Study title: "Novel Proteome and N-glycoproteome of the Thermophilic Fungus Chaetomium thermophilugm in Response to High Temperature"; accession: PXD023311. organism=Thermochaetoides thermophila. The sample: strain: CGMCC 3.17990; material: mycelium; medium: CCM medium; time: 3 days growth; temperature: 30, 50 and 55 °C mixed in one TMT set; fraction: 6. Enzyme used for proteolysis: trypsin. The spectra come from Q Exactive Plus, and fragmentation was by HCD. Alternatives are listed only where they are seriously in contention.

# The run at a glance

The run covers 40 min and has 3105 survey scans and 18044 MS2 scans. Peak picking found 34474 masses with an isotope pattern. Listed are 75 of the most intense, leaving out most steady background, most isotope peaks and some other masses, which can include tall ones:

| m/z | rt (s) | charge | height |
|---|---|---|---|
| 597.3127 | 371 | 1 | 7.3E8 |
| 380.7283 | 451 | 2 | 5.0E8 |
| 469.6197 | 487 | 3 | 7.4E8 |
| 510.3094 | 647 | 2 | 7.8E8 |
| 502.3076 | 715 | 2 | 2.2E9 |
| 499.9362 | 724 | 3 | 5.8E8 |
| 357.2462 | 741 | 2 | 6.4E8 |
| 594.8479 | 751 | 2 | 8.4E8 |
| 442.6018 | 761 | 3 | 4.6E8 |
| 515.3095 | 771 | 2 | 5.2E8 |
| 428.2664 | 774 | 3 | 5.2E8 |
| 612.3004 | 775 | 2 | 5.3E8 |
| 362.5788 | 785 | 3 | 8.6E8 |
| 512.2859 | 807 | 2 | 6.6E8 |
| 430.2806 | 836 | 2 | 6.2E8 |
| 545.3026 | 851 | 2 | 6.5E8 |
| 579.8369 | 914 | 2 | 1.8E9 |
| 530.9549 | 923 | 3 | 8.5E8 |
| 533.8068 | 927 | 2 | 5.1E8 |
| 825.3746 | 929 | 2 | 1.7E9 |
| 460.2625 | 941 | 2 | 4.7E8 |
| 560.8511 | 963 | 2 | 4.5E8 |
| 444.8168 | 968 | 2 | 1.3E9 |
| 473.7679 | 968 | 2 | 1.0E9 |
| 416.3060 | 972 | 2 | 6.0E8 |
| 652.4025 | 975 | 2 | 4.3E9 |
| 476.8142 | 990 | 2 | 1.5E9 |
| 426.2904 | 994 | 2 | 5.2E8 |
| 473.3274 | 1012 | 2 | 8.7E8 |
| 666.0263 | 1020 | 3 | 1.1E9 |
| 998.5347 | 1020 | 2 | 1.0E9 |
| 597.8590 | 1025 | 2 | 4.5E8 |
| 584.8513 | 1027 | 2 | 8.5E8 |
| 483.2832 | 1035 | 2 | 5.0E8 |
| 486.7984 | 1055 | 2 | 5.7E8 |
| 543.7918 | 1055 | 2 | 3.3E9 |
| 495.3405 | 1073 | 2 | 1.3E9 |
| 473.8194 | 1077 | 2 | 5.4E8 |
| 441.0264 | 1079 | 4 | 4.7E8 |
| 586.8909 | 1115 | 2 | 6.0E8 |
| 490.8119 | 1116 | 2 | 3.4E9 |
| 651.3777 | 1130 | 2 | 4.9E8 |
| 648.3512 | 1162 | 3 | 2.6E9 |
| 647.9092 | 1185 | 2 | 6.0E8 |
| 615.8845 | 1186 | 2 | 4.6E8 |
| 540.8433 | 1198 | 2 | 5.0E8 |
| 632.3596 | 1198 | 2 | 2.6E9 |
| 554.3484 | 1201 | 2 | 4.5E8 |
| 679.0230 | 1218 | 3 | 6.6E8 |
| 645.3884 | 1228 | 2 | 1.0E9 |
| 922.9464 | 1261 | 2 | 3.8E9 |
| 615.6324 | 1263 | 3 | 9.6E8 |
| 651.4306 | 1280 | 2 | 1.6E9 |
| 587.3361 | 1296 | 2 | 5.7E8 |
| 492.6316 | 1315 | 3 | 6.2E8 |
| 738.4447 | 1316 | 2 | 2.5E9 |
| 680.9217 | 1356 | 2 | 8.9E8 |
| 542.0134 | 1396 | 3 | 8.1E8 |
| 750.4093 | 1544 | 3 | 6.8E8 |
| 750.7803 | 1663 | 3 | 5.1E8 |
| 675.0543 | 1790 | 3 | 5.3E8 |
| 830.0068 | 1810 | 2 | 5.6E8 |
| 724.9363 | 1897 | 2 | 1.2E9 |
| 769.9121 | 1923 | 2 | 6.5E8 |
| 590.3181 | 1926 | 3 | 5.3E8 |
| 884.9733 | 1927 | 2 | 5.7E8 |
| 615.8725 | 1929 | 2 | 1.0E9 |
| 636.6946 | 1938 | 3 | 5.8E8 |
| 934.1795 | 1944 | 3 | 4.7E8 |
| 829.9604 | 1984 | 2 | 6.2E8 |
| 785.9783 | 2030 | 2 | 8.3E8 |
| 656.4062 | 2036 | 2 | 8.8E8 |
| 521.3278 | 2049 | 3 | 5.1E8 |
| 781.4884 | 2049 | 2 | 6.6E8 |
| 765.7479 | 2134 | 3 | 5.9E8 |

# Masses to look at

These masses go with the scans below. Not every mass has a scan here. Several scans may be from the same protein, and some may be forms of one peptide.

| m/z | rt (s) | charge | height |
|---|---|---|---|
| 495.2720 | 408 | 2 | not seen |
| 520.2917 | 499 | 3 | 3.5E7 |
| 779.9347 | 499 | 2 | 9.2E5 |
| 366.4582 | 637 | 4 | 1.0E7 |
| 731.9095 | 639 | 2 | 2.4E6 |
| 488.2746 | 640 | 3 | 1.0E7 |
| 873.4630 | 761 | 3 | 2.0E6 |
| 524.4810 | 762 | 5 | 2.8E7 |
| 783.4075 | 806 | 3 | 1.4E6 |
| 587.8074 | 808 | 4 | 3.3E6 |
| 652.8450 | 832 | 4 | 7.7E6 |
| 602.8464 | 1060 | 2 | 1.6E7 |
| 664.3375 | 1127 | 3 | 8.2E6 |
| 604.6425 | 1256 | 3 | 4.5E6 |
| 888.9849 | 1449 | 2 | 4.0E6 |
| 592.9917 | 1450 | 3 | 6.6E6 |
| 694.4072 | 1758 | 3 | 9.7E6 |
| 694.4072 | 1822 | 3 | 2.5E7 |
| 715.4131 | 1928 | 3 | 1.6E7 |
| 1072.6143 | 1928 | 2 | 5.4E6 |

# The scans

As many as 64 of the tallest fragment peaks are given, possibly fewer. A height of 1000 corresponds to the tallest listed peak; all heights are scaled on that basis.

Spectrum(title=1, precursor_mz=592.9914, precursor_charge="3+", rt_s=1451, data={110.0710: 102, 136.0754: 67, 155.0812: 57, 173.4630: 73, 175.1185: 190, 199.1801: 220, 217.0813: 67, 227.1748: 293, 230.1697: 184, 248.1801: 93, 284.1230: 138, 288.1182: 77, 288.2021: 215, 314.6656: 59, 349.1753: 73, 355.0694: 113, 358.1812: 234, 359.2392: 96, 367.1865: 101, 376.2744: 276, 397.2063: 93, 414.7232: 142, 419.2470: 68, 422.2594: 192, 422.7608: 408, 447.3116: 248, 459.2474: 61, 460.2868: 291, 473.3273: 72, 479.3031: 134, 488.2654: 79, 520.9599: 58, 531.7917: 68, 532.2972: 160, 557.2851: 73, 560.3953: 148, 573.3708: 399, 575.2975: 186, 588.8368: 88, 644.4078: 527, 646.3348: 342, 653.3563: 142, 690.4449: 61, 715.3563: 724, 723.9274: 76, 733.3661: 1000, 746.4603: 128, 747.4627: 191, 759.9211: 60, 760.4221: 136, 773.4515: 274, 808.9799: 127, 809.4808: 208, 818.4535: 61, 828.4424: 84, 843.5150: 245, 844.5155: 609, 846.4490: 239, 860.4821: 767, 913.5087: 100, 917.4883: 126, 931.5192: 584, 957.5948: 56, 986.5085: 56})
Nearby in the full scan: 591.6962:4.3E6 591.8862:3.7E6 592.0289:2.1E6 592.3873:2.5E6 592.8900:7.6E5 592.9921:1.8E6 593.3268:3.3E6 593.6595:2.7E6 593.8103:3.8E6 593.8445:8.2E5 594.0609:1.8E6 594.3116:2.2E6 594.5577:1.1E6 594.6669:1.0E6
Annotated peaks: 175.1185 = y1, 217.0813 = internal-SE, 230.1697 = whole tag, 288.1182 = internal-ASE, 288.2021 = y2, 359.2392 = y3, 460.2868 = y4, 488.2654 = b3, 557.2851 = b4-H2O, 573.3708 = y5, 575.2975 = b4, 644.4078 = y6, 646.3348 = b5, 715.3563 = b6-H2O, 733.3661 = b6, 773.4515 = y7, 818.4535 = a7, 828.4424 = b7-H2O, 846.4490 = b7, 860.4821 = y8, 913.5087 = y9-H2O, 917.4883 = b8, 931.5192 = y9, 986.5085 = b9-H2O
Best candidate: (+229.16)-NSGSASIASEAITAIR [99%]

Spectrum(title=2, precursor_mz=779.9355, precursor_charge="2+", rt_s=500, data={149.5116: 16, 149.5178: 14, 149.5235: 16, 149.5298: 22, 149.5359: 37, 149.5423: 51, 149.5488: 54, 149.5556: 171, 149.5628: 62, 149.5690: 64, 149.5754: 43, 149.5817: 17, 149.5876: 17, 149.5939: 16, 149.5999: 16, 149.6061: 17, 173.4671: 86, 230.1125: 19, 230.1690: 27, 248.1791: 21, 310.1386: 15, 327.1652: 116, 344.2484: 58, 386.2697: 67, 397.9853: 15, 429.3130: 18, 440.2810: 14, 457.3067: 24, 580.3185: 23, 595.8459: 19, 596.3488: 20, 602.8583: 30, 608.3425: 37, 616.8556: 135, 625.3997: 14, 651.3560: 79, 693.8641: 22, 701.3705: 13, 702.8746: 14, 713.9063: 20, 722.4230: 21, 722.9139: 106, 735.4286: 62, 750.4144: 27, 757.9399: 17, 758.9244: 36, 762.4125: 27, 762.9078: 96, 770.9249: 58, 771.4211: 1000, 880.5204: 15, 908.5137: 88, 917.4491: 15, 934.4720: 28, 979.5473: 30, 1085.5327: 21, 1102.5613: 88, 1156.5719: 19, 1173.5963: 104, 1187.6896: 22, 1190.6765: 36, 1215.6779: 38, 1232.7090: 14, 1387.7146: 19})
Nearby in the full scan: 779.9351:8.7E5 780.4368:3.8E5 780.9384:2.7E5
Annotated peaks: 230.1125 = y2, 230.1690 = whole tag, 310.1386 = y3-NH3, 327.1652 = y3, 386.2697 = b1, 429.3130 = a2, 440.2810 = b2-NH3, 457.3067 = b2, 580.3185 = y5, 608.3425 = b10-NH3(2+), 616.8556 = b10(2+), 625.3997 = b4, 651.3560 = y6, 713.9063 = b12(2+), 770.9249 = p-H2O(2+), 771.4211 = p-NH3(2+), 880.5204 = a7, 908.5137 = b7, 917.4491 = y9-NH3, 934.4720 = y9, 979.5473 = b8, 1085.5327 = y11-NH3, 1102.5613 = y11, 1156.5719 = y12-NH3, 1173.5963 = y12, 1215.6779 = b10-NH3, 1232.7090 = b10
Best candidate: (+229.16)-RAPAPGEAPRPPN [99%]

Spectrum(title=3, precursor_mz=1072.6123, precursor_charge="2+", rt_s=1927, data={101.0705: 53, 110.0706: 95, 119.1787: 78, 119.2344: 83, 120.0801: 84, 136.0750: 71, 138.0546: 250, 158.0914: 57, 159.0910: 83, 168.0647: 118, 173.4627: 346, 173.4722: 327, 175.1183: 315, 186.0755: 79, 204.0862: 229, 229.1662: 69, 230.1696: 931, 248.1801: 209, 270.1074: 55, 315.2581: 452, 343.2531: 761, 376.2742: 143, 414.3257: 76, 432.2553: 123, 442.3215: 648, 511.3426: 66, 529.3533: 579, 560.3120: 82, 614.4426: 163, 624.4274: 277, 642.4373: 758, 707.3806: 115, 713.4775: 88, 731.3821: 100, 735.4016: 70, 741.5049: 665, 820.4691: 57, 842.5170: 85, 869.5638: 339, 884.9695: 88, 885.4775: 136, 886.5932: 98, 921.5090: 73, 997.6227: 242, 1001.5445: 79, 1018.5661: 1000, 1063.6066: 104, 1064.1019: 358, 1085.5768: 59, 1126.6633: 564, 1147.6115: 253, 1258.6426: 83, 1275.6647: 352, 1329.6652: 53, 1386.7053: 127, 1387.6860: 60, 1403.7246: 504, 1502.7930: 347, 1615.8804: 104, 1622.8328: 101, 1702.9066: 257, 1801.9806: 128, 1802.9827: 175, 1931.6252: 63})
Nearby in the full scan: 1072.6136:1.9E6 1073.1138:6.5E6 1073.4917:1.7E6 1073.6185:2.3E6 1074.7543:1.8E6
Annotated peaks: 101.0705 = Q immonium, 120.0801 = F immonium, 158.0914 = y1-NH3, 175.1183 = y1, 230.1696 = whole tag, 315.2581 = a1, 343.2531 = b1, 414.3257 = a2, 432.2553 = y4, 442.3215 = b2, 511.3426 = b3-H2O, 529.3533 = b3, 560.3120 = y5, 614.4426 = a4, 624.4274 = b4-H2O, 642.4373 = b4, 707.3806 = y6, 741.5049 = b5, 820.4691 = y7, 869.5638 = b6, 921.5090 = y8, 997.6227 = b7, 1001.5445 = y9-NH3, 1018.5661 = y9, 1063.6066 = p-H2O(2+), 1064.1019 = p-NH3(2+), 1126.6633 = b8, 1147.6115 = y10, 1258.6426 = y11-NH3, 1275.6647 = y11, 1386.7053 = y12-NH3, 1403.7246 = y12, 1502.7930 = y13, 1615.8804 = y14, 1702.9066 = y15, 1801.9806 = y16, 1802.9827 = y16 13C
Best candidate: (+229.16)-IVSLVQQEPTLFQGSIR [99%]

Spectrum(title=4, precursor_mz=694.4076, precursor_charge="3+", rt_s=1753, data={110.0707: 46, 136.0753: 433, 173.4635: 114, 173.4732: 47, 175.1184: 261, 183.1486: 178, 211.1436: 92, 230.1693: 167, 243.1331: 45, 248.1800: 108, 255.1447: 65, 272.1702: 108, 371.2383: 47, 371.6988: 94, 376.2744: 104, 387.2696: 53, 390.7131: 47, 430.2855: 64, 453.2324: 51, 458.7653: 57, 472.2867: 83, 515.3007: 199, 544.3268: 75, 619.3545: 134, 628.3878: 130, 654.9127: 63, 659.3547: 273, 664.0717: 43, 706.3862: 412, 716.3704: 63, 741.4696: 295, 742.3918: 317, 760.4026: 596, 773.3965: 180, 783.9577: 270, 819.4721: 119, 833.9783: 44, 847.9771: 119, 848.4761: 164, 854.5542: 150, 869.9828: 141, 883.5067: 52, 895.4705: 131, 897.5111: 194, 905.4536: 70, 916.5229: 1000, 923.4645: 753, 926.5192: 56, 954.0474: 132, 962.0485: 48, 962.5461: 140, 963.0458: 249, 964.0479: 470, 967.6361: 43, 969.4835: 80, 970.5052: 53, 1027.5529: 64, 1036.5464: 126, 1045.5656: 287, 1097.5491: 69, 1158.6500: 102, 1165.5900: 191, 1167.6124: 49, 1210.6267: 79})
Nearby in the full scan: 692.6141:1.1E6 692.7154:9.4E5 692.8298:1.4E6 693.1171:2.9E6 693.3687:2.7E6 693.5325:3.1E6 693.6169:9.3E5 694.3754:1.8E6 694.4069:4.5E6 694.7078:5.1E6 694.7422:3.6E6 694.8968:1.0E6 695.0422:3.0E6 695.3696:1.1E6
Annotated peaks: 175.1184 = y1, 230.1693 = whole tag, 387.2696 = y3, 515.3007 = b3, 628.3878 = b4, 654.9127 = b10(2+), 741.4696 = b5, 773.3965 = y6, 783.9577 = y13(2+), 847.9771 = b13(2+), 848.4761 = b13(2+) 13C, 854.5542 = b6, 869.9828 = y15(2+), 897.5111 = b14(2+), 954.0474 = b15(2+), 967.6361 = b7, 969.4835 = y8-NH3, 1097.5491 = y9-NH3, 1210.6267 = y10-NH3
Best candidate: (+229.16)-LGDILILQGRPC(+57.02)Q(+0.98)VIR [98%]

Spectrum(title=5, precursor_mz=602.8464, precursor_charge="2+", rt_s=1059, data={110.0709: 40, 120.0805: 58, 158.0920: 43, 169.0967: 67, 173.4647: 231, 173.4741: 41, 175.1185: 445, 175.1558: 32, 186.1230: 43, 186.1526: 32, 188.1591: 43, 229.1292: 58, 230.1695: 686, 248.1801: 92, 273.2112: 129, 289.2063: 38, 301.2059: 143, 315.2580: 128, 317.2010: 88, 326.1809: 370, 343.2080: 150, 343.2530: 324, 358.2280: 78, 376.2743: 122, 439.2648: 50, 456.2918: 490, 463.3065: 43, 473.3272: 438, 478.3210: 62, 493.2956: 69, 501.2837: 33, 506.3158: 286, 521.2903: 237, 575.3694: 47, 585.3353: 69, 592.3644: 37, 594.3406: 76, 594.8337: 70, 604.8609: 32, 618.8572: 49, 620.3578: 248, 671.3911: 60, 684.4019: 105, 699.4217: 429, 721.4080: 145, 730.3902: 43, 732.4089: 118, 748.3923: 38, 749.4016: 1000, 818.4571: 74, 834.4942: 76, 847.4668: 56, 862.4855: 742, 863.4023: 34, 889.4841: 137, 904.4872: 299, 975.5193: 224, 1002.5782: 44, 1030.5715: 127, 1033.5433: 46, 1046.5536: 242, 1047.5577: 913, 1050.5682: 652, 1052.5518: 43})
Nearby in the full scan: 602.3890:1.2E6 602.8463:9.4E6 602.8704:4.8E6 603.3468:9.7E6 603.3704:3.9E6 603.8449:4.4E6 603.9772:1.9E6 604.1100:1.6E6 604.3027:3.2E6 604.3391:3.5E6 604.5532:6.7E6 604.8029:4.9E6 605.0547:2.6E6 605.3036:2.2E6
Annotated peaks: 158.0920 = y1-NH3, 169.0967 = internal-PA, 175.1185 = y1, 229.1292 = y2-NH3, 230.1695 = whole tag, 273.2112 = a1, 301.2059 = b1, 326.1809 = y3-NH3, 343.2080 = y3, 358.2280 = b2, 439.2648 = y4-NH3, 456.2918 = y4, 493.2956 = a3, 521.2903 = b3, 585.3353 = y5, 592.3644 = a4, 620.3578 = b4, 684.4019 = y6, 721.4080 = a5, 749.4016 = b5, 834.4942 = a6, 847.4668 = y7, 862.4855 = b6, 904.4872 = y8, 1002.5782 = a8, 1030.5715 = b8
Best candidate: (+229.16)-AGYVELPAR [99%]

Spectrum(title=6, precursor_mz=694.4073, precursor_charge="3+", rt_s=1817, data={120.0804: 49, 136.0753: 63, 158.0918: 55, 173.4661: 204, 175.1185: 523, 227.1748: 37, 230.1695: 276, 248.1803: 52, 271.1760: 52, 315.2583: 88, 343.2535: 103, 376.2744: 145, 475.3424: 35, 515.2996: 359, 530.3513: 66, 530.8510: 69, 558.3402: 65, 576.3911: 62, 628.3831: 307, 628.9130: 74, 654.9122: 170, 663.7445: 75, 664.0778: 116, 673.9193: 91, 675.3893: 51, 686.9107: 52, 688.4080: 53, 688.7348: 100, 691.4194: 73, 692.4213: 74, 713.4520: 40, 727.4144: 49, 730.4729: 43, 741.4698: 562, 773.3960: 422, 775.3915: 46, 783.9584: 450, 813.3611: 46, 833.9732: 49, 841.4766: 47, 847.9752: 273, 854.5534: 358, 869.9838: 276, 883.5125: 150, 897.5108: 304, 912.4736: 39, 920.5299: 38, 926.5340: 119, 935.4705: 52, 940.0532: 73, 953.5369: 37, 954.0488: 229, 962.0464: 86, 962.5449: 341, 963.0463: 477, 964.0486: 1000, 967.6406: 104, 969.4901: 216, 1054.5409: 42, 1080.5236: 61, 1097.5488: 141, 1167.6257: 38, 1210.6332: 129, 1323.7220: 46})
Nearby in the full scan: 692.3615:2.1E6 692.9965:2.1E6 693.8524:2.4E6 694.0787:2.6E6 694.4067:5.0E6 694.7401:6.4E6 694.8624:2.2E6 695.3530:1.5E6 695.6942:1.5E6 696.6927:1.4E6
The same precursor as scan 4. Recurring here: that scan's b10(2+), b13(2+), b14(2+), b15(2+), y1, y6, y13(2+) and y15(2+).
Annotated peaks: 158.0918 = y1-NH3, 175.1185 = y1, 227.1748 = internal-IL, 230.1695 = whole tag, 271.1760 = y2-NH3, 315.2583 = a1, 343.2535 = b1, 515.2996 = b3, 628.3831 = b4, 654.9122 = b10(2+), 688.4080 = p-H2O(3+), 688.7348 = p-NH3(3+), 727.4144 = y12(2+), 741.4698 = b5, 773.3960 = y6, 783.9584 = y13(2+), 841.4766 = y14(2+), 847.9752 = b13(2+), 854.5534 = b6, 869.9838 = y15(2+), 897.5108 = b14(2+), 912.4736 = y7-NH3, 954.0488 = b15(2+), 967.6406 = b7, 969.4901 = y8-NH3, 1097.5488 = y9-NH3, 1210.6332 = y10-NH3, 1323.7220 = y11-NH3
Best candidate: (+229.16)-LGDILILQGRPC(+57.02)Q(+0.98)VIR [98%]

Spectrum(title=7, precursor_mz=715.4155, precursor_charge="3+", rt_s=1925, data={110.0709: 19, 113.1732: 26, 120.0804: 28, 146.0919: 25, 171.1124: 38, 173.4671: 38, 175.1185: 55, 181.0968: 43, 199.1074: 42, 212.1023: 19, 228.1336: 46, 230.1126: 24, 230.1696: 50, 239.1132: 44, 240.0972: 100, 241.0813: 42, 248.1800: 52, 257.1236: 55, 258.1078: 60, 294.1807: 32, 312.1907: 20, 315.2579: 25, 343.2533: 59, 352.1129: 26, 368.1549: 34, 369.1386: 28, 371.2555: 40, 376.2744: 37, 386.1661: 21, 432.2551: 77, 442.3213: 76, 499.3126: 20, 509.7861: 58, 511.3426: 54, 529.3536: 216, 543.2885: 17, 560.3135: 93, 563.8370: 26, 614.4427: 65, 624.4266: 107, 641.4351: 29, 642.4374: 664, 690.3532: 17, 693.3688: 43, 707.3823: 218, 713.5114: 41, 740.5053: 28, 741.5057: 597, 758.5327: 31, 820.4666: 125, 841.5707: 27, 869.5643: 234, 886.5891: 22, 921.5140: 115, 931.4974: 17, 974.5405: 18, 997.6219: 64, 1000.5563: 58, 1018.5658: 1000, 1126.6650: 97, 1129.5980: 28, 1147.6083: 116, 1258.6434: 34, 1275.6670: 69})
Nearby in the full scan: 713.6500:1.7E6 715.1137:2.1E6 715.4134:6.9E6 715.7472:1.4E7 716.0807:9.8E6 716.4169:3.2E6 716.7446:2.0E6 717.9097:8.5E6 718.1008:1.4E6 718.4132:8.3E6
The same neutral mass as scan 3, in a different charge state and at about the same time. The peaks in common include that scan's y4, y5, y6, y7, y8, y9, y10 and y11.
Annotated peaks: 120.0804 = F immonium, 171.1124 = internal-PT-CO, 175.1185 = y1, 181.0968 = internal-PT-H2O, 199.1074 = internal-PT, 228.1336 = internal-VQ, 230.1126 = internal-QE-CO, 230.1696 = whole tag, 240.0972 = internal-QE-H2O, 257.1236 = internal-QQ, 258.1078 = internal-QE, 294.1807 = internal-PTL-H2O, 312.1907 = internal-PTL, 315.2579 = a1, 343.2533 = b1, 368.1549 = internal-QQE-H2O, 386.1661 = internal-QQE, 432.2551 = y4, 442.3213 = b2, 509.7861 = y9(2+), 511.3426 = b3-H2O, 529.3536 = b3, 543.2885 = y5-NH3, 560.3135 = y5, 614.4427 = a4, 624.4266 = b4-H2O, 642.4374 = b4, 690.3532 = y6-NH3, 707.3823 = y6, 713.5114 = a5, 741.5057 = b5, 820.4666 = y7, 841.5707 = a6, 869.5643 = b6, 921.5140 = y8, 997.6219 = b7, 1000.5563 = y9-H2O, 1018.5658 = y9, 1126.6650 = b8, 1129.5980 = y10-H2O, 1147.6083 = y10, 1258.6434 = y11-NH3, 1275.6670 = y11
Best candidate: (+229.16)-IVSLVQQEPTLFQGSIR [99%]

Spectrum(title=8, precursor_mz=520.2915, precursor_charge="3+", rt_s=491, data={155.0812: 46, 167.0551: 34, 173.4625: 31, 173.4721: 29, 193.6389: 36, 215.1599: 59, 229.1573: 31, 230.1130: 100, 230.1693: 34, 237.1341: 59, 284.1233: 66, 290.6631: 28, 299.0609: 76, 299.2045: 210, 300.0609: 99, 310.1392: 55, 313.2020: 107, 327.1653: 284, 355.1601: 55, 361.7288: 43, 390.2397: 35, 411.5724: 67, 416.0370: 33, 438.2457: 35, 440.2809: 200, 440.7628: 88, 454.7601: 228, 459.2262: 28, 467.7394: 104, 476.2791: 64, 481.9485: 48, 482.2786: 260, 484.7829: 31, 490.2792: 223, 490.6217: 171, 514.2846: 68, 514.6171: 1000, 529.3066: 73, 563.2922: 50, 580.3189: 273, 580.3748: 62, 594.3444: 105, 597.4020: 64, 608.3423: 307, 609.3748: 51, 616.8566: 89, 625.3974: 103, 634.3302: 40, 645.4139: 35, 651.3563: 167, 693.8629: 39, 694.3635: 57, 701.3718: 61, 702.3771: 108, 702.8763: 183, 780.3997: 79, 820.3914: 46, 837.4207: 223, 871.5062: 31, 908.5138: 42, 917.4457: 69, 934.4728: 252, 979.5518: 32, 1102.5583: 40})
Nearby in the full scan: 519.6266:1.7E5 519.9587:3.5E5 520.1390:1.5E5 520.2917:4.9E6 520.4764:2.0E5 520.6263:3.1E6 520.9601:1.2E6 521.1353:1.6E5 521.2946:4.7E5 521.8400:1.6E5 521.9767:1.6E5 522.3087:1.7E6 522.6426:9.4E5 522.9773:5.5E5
The same neutral mass as scan 2, at another charge and at about the same time. The peaks in common include that scan's b8, b10(2+), y2, y3, y5, y6, y9 and y11.
Annotated peaks: 155.0812 = internal-PG, 193.6389 = b1(2+), 229.1573 = b2(2+), 230.1130 = y2, 230.1693 = whole tag, 284.1233 = internal-PGE, 290.6631 = y5(2+), 310.1392 = y3-NH3, 313.2020 = b4(2+), 327.1653 = y3, 355.1601 = internal-APGE, 361.7288 = b5(2+), 390.2397 = b6(2+), 440.2809 = b2-NH3, 454.7601 = b7(2+), 459.2262 = y9-NH3(2+), 467.7394 = y9(2+), 490.2792 = b8(2+), 514.2846 = p-H2O(3+), 514.6171 = p-NH3(3+), 563.2922 = y5-NH3, 580.3189 = y5, 597.4020 = a4, 608.3423 = b10-NH3(2+), 616.8566 = b10(2+), 625.3974 = b4, 634.3302 = y6-NH3, 651.3563 = y6, 780.3997 = y7, 820.3914 = y8-NH3, 837.4207 = y8, 908.5138 = b7, 917.4457 = y9-NH3, 934.4728 = y9, 979.5518 = b8, 1102.5583 = y11
Best candidate: (+229.16)-RAPAPGEAPRPPN [99%]

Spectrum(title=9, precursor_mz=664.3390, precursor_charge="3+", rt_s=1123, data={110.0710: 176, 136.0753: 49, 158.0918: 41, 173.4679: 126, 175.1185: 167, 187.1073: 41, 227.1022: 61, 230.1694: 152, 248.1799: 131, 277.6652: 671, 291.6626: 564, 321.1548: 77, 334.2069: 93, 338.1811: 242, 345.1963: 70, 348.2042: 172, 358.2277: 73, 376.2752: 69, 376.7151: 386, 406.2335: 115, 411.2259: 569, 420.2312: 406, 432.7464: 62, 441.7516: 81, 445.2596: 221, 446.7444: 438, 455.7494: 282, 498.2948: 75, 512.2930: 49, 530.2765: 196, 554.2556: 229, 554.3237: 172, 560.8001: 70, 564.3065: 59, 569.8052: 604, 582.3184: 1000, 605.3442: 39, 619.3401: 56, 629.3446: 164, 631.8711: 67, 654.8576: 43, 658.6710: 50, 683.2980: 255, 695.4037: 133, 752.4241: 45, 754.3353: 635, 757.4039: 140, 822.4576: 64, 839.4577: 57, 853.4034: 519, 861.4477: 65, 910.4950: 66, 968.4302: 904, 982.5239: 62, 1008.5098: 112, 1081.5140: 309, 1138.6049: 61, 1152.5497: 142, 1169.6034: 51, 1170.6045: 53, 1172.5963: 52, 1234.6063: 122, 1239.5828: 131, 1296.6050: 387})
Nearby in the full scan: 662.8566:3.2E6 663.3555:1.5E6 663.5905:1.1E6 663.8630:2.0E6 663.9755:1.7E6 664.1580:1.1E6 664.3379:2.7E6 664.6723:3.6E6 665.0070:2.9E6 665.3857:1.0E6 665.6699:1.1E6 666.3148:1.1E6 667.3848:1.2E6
Annotated peaks: 110.0710 = H immonium, 136.0753 = Y immonium, 158.0918 = y1-NH3, 175.1185 = y1, 230.1694 = whole tag, 291.6626 = b3(2+), 321.1548 = y2-NH3, 338.1811 = y2, 348.2042 = b4(2+), 358.2277 = b1, 376.7151 = b5(2+), 411.2259 = b6-H2O(2+), 420.2312 = b6(2+), 445.2596 = b2, 446.7444 = b7-H2O(2+), 455.7494 = b7(2+), 512.2930 = b8(2+), 554.2556 = y4, 554.3237 = a3, 560.8001 = b9-H2O(2+), 564.3065 = b3-H2O, 569.8052 = b9(2+), 582.3184 = b3, 619.3401 = b10(2+), 654.8576 = b11(2+), 683.2980 = y5, 695.4037 = b4, 752.4241 = b5, 754.3353 = y6, 839.4577 = b6, 853.4034 = y7, 910.4950 = b7, 968.4302 = y8, 1081.5140 = y9, 1138.6049 = b9, 1152.5497 = y10, 1239.5828 = y11, 1296.6050 = y12
Best candidate: (+229.16)-QSHIGSAIDVAESEYR [99%]

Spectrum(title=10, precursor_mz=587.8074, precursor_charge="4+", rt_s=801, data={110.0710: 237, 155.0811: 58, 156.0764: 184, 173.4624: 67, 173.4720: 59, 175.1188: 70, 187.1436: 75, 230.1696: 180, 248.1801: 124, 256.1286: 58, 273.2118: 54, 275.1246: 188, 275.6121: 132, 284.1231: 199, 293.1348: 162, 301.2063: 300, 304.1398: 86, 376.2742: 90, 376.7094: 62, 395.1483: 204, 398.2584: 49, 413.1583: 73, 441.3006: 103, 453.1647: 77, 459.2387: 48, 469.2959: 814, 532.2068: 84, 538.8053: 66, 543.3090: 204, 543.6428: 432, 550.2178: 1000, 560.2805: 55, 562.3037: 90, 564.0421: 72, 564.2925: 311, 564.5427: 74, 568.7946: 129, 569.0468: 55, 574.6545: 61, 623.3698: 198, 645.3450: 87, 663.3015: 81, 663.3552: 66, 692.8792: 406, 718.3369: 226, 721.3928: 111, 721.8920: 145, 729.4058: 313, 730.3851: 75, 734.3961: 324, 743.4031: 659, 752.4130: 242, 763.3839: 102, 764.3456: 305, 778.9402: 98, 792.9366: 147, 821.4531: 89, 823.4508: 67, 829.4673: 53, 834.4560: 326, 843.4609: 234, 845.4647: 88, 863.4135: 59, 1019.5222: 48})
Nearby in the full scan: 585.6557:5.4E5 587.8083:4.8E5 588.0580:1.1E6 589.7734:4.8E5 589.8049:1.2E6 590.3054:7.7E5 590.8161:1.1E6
Annotated peaks: 110.0710 = H immonium, 155.0811 = internal-PG, 156.0764 = y1, 230.1696 = whole tag, 273.2118 = a1, 275.1246 = y2-H2O, 275.6121 = y4(2+), 284.1231 = internal-PGE, 293.1348 = y2, 301.2063 = b1, 395.1483 = internal-PC(+57.02)H, 398.2584 = b2, 441.3006 = a3, 453.1647 = y3, 469.2959 = b3, 532.2068 = y4-H2O, 538.8053 = b9(2+), 550.2178 = y4, 623.3698 = b5, 663.3015 = y5, 663.3552 = internal-PRPPNT, 692.8792 = b12(2+), 734.3961 = b6-H2O, 743.4031 = b13(2+), 752.4130 = b6, 763.3839 = y13(2+), 764.3456 = y6, 792.9366 = b14(2+), 823.4508 = b7, 834.4560 = b15-H2O(2+), 843.4609 = b15(2+), 863.4135 = y7
Best candidate: (+229.16)-APAPGEAPRPPNTVTIPC(+57.02)HH [99%]

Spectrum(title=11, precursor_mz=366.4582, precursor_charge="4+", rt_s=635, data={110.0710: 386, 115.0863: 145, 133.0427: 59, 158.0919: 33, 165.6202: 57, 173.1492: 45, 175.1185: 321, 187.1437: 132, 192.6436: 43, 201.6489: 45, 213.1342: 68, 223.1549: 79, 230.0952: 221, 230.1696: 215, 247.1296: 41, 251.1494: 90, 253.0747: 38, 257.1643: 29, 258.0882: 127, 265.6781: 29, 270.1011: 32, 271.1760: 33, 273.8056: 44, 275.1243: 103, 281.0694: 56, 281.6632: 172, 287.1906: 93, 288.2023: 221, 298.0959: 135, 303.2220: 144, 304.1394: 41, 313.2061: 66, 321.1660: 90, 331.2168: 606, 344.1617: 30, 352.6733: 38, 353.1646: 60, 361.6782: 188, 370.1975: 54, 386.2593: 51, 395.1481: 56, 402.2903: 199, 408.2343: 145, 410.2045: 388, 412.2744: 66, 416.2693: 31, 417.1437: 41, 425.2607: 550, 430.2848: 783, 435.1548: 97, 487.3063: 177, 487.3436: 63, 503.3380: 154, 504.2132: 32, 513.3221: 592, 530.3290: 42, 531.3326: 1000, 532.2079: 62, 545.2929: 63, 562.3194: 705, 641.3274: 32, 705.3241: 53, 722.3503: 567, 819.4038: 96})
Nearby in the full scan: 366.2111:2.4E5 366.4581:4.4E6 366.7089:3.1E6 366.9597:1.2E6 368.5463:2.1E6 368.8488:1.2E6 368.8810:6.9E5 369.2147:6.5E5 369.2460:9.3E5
Annotated peaks: 110.0710 = H immonium, 133.0427 = C(cam) immonium, 158.0919 = y1-NH3, 175.1185 = y1, 213.1342 = y3(2+), 223.1549 = internal-HI-CO, 230.0952 = internal-PC(+57.02)-CO, 230.1696 = whole tag, 247.1296 = internal-HH-CO, 251.1494 = internal-HI, 258.0882 = internal-PC(+57.02), 270.1011 = internal-C(+57.02)H-CO, 271.1760 = y2-NH3, 273.8056 = y6(3+), 275.1243 = internal-HH, 281.6632 = y4(2+), 288.2023 = y2, 298.0959 = internal-C(+57.02)H, 303.2220 = a1, 331.2168 = b1, 353.1646 = y5-NH3(2+), 361.6782 = y5(2+), 395.1481 = internal-PC(+57.02)H, 402.2903 = a2, 408.2343 = y3-NH3, 410.2045 = y6(2+), 412.2744 = b2-H2O, 425.2607 = y3, 430.2848 = b2, 435.1548 = internal-C(+57.02)HH, 503.3380 = a3, 513.3221 = b3-H2O, 531.3326 = b3, 532.2079 = internal-PC(+57.02)HH, 545.2929 = y4-NH3, 562.3194 = y4, 705.3241 = y5-NH3, 722.3503 = y5, 819.4038 = y6
Best candidate: (+229.16)-TVTIPC(+57.02)HHIR [99%]

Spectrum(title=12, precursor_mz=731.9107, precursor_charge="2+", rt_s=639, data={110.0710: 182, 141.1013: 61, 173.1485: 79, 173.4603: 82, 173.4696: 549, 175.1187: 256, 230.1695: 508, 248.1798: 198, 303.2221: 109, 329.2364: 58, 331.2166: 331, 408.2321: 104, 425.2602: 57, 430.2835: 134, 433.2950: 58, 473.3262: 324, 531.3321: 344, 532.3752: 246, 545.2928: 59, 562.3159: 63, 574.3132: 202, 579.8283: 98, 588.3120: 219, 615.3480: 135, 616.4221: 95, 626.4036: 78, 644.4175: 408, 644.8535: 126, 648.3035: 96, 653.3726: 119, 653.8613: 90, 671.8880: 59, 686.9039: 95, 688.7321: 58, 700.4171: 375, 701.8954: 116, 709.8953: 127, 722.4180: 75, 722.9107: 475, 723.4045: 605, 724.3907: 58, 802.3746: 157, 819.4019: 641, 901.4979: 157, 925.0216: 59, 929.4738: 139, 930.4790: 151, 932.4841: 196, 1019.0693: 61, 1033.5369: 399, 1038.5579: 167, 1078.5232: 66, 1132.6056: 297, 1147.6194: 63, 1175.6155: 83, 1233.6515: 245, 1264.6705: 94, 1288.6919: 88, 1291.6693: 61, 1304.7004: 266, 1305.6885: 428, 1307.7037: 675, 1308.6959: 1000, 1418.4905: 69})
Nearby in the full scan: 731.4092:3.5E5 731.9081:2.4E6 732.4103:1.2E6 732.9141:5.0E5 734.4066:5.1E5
The same neutral mass as scan 11, at another charge and at about the same time. The peaks in common include scan 11's b1, b2, b3, y1, y3, y4 and y6.
Annotated peaks: 110.0710 = H immonium, 175.1187 = y1, 230.1695 = whole tag, 303.2221 = a1, 331.2166 = b1, 408.2321 = y3-NH3, 425.2602 = y3, 430.2835 = b2, 531.3321 = b3, 545.2928 = y4-NH3, 562.3159 = y4, 588.3120 = b8(2+), 616.4221 = a4, 626.4036 = b4-H2O, 644.4175 = b4, 644.8535 = b9(2+), 722.9107 = p-H2O(2+), 802.3746 = y6-NH3, 819.4019 = y6, 901.4979 = b6, 932.4841 = y7, 1033.5369 = y8, 1038.5579 = b7, 1132.6056 = y9, 1147.6194 = a8, 1175.6155 = b8, 1288.6919 = b9
Best candidate: (+229.16)-TVTIPC(+57.02)HHIR [99%]

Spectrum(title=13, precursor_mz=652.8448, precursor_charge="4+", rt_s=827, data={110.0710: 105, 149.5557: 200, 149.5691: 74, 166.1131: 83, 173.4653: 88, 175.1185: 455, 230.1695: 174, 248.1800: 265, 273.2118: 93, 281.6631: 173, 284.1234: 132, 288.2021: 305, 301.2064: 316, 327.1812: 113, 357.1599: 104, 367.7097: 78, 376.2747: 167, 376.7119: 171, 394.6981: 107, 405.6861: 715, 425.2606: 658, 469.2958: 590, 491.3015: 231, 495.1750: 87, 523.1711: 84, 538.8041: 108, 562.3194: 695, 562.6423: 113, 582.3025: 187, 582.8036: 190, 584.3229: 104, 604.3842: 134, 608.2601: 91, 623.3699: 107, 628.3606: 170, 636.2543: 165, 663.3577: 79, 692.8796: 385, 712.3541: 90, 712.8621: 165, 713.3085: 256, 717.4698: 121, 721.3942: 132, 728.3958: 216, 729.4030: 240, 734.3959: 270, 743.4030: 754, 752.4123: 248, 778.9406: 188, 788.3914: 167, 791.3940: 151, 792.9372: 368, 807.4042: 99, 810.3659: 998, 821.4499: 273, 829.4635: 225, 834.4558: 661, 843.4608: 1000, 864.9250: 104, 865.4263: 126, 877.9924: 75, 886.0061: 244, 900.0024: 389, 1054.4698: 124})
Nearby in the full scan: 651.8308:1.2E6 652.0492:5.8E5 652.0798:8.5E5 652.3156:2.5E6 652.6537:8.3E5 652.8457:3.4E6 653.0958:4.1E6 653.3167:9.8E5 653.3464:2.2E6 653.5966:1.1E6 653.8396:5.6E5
Compared with scan 10, the neutral mass is about 260.15 Da heavier. Recurring here: that scan's b3, b5, b6, b9(2+), b12(2+), b13(2+), b14(2+) and b15(2+). Shifted by that mass, divided by the ion's charge: scan 10's y3 to 713.3085 (y5 here), y4 to 810.3659 (y6 here), y4(2+) to 405.6861 (y6(2+) here).
Annotated peaks: 110.0710 = H immonium, 175.1185 = y1, 230.1695 = whole tag, 273.2118 = a1, 281.6631 = y4(2+), 284.1234 = internal-PGE, 288.2021 = y2, 301.2064 = b1, 357.1599 = y5(2+), 405.6861 = y6(2+), 425.2606 = y3, 469.2958 = b3, 523.1711 = internal-PC(+47.98)HH, 538.8041 = b9(2+), 562.3194 = y4, 623.3699 = b5, 636.2543 = internal-PC(+47.98)HHI, 663.3577 = internal-PRPPNT, 692.8796 = b12(2+), 713.3085 = y5, 734.3959 = b6-H2O, 743.4030 = b13(2+), 752.4123 = b6, 792.9372 = b14(2+), 810.3659 = y6, 834.4558 = b15-H2O(2+), 843.4608 = b15(2+), 900.0024 = b16(2+)
Best candidate: (+229.16)-APAPGEAPRPPNTVTIPC(+47.98)HHIR [90%]

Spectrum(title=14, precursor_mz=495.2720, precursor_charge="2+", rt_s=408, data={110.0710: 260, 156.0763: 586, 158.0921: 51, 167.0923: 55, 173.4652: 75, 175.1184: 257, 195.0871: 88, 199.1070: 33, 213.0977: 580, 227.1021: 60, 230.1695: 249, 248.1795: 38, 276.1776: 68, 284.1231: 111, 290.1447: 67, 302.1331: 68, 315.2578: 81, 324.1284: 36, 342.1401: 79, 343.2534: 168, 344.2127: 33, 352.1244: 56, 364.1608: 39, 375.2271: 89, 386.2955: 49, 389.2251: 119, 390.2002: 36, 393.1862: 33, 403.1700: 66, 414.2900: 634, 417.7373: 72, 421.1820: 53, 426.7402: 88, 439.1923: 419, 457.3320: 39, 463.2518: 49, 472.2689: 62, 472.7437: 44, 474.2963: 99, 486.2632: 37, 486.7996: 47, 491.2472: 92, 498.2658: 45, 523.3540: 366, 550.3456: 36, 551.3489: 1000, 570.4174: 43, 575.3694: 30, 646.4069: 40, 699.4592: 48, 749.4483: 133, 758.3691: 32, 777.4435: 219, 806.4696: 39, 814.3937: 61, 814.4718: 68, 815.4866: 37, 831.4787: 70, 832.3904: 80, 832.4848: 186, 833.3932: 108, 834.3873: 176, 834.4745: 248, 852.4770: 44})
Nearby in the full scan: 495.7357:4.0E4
Annotated peaks: 110.0710 = H immonium, 156.0763 = y1, 195.0871 = y2-H2O, 199.1070 = internal-PE-CO, 213.0977 = y2, 227.1021 = internal-PE, 230.1695 = whole tag, 284.1231 = internal-PEG, 315.2578 = a1, 324.1284 = y3-H2O, 342.1401 = y3, 343.2534 = b1, 364.1608 = internal-HPE, 386.2955 = a2, 389.2251 = b5(2+), 414.2900 = b2, 417.7373 = b6(2+), 421.1820 = y4-H2O, 439.1923 = y4, 486.2632 = p-H2O(2+), 523.3540 = a3, 551.3489 = b3, 749.4483 = a5, 777.4435 = b5
Best candidate: (+229.16)-IAHPEGH [99%]

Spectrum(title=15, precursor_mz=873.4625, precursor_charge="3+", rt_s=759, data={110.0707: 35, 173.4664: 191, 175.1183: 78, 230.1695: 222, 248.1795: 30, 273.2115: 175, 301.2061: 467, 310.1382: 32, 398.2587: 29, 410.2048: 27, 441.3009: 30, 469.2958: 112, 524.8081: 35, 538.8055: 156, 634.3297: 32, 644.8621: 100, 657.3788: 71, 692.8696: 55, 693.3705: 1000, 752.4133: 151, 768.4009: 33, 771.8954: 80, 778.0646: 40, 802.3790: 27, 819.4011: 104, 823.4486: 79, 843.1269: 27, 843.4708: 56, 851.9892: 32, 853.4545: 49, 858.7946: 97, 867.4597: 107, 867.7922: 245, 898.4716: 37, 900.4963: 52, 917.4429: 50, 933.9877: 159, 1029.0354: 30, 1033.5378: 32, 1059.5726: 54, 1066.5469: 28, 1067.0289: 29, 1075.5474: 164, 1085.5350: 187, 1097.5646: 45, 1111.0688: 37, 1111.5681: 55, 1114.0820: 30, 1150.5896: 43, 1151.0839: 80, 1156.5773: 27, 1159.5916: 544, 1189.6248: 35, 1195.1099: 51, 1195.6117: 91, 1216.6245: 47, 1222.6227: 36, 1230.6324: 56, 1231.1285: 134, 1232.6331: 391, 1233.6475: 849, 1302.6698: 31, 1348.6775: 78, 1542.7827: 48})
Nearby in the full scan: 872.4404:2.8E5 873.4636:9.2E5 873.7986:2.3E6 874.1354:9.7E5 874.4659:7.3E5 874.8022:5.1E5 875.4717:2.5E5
Against scan 13, this peptide measures about 10.02 Da heavier. Shared peaks include scan 13's b1, b3, b6, b9(2+) and y1.
Annotated peaks: 110.0707 = H immonium, 175.1183 = y1, 230.1695 = whole tag, 273.2115 = a1, 301.2061 = b1, 310.1382 = internal-PPN(+0.98), 398.2587 = b2, 410.2048 = y6(2+), 441.3009 = a3, 469.2958 = b3, 538.8055 = b9(2+), 693.3705 = b12(2+), 752.4133 = b6, 771.8954 = y13(2+), 802.3790 = y6-NH3, 819.4011 = y6, 823.4486 = b7, 867.4597 = p-H2O(3+), 867.7922 = p-NH3(3+), 898.4716 = y15(2+), 900.4963 = b16(2+), 933.9877 = y16(2+), 1029.0354 = b18(2+), 1033.5378 = y8, 1059.5726 = b9-NH3, 1066.5469 = y19-H2O(2+), 1067.0289 = y19-NH3(2+), 1075.5474 = y19(2+), 1097.5646 = b19(2+), 1111.0688 = y20(2+), 1111.5681 = y20(2+) 13C, 1150.5896 = y21-H2O(2+), 1151.0839 = y21-NH3(2+), 1159.5916 = y21(2+), 1216.6245 = y10-NH3, 1233.6475 = y10, 1348.6775 = y11, 1542.7827 = y13
Best candidate: (+229.16)-APAPGEAPRPPN(+0.98)TVTIPC(+57.02)HHIR [99%]

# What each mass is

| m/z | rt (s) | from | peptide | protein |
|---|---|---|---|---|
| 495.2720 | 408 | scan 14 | (+229.16)-IAHPEGH | Putative woronin body protein (G0S1L2) |
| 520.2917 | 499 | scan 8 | (+229.16)-RAPAPGEAPRPPN | Putative woronin body protein (G0S1L2) |
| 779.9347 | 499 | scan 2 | (+229.16)-RAPAPGEAPRPPN | Putative woronin body protein (G0S1L2) |
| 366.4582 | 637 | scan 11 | (+229.16)-TVTIPC(+57.02)HHIR | Putative woronin body protein (G0S1L2) |
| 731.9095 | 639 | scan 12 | (+229.16)-TVTIPC(+57.02)HHIR | Putative woronin body protein (G0S1L2) |
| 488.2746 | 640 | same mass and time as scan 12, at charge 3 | (+229.16)-TVTIPC(+57.02)HHIR | Putative woronin body protein (G0S1L2) |
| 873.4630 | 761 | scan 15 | (+229.16)-APAPGEAPRPPN(+0.98)TVTIPC(+57.02)HHIR | Putative woronin body protein (G0S1L2) |
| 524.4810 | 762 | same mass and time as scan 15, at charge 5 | (+229.16)-APAPGEAPRPPN(+0.98)TVTIPC(+57.02)HHIR | Putative woronin body protein (G0S1L2) |
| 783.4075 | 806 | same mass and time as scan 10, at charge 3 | (+229.16)-APAPGEAPRPPNTVTIPC(+57.02)HH | Putative woronin body protein (G0S1L2) |
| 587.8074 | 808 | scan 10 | (+229.16)-APAPGEAPRPPNTVTIPC(+57.02)HH | Putative woronin body protein (G0S1L2) |
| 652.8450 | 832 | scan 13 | (+229.16)-APAPGEAPRPPNTVTIPC(+47.98)HHIR | Putative woronin body protein (G0S1L2) |
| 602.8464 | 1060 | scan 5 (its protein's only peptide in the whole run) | (+229.16)-AGYVELPAR | Aminopeptidase-like protein (G0SG74) (rests on one peptide) |
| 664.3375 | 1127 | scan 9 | (+229.16)-QSHIGSAIDVAESEYR | Putative woronin body protein (G0S1L2) |
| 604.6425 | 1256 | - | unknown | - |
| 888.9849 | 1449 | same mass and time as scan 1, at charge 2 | (+229.16)-NSGSASIASEAITAIR | Uncharacterized protein (G0SG01) |
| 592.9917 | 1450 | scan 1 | (+229.16)-NSGSASIASEAITAIR | Uncharacterized protein (G0SG01) |
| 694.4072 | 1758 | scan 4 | (+229.16)-LGDILILQGRPC(+57.02)Q(+0.98)VIR | Putative woronin body protein (G0S1L2) |
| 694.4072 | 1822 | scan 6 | (+229.16)-LGDILILQGRPC(+57.02)Q(+0.98)VIR | Putative woronin body protein (G0S1L2) |
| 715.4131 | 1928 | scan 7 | (+229.16)-IVSLVQQEPTLFQGSIR | Uncharacterized protein (G0SG01) |
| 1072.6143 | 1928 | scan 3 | (+229.16)-IVSLVQQEPTLFQGSIR | Uncharacterized protein (G0SG01) |

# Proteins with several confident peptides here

- Scans 1, 3 and 7: 2 peptides of Uncharacterized protein (CTHT_0072760, G0SG01, Chaetomium thermophilum). These scans cover residues 896-911 and 1097-1113 of its 1269 residues.
- Scans 2, 4, 6, 8, 9, 10, 11, 12, 13, 14 and 15: 7 peptides of Putative woronin body protein (CTHT_0014000, G0S1L2, Chaetomium thermophilum). These scans cover residues 195-210, 352-358 and 369-407 of its 527 residues.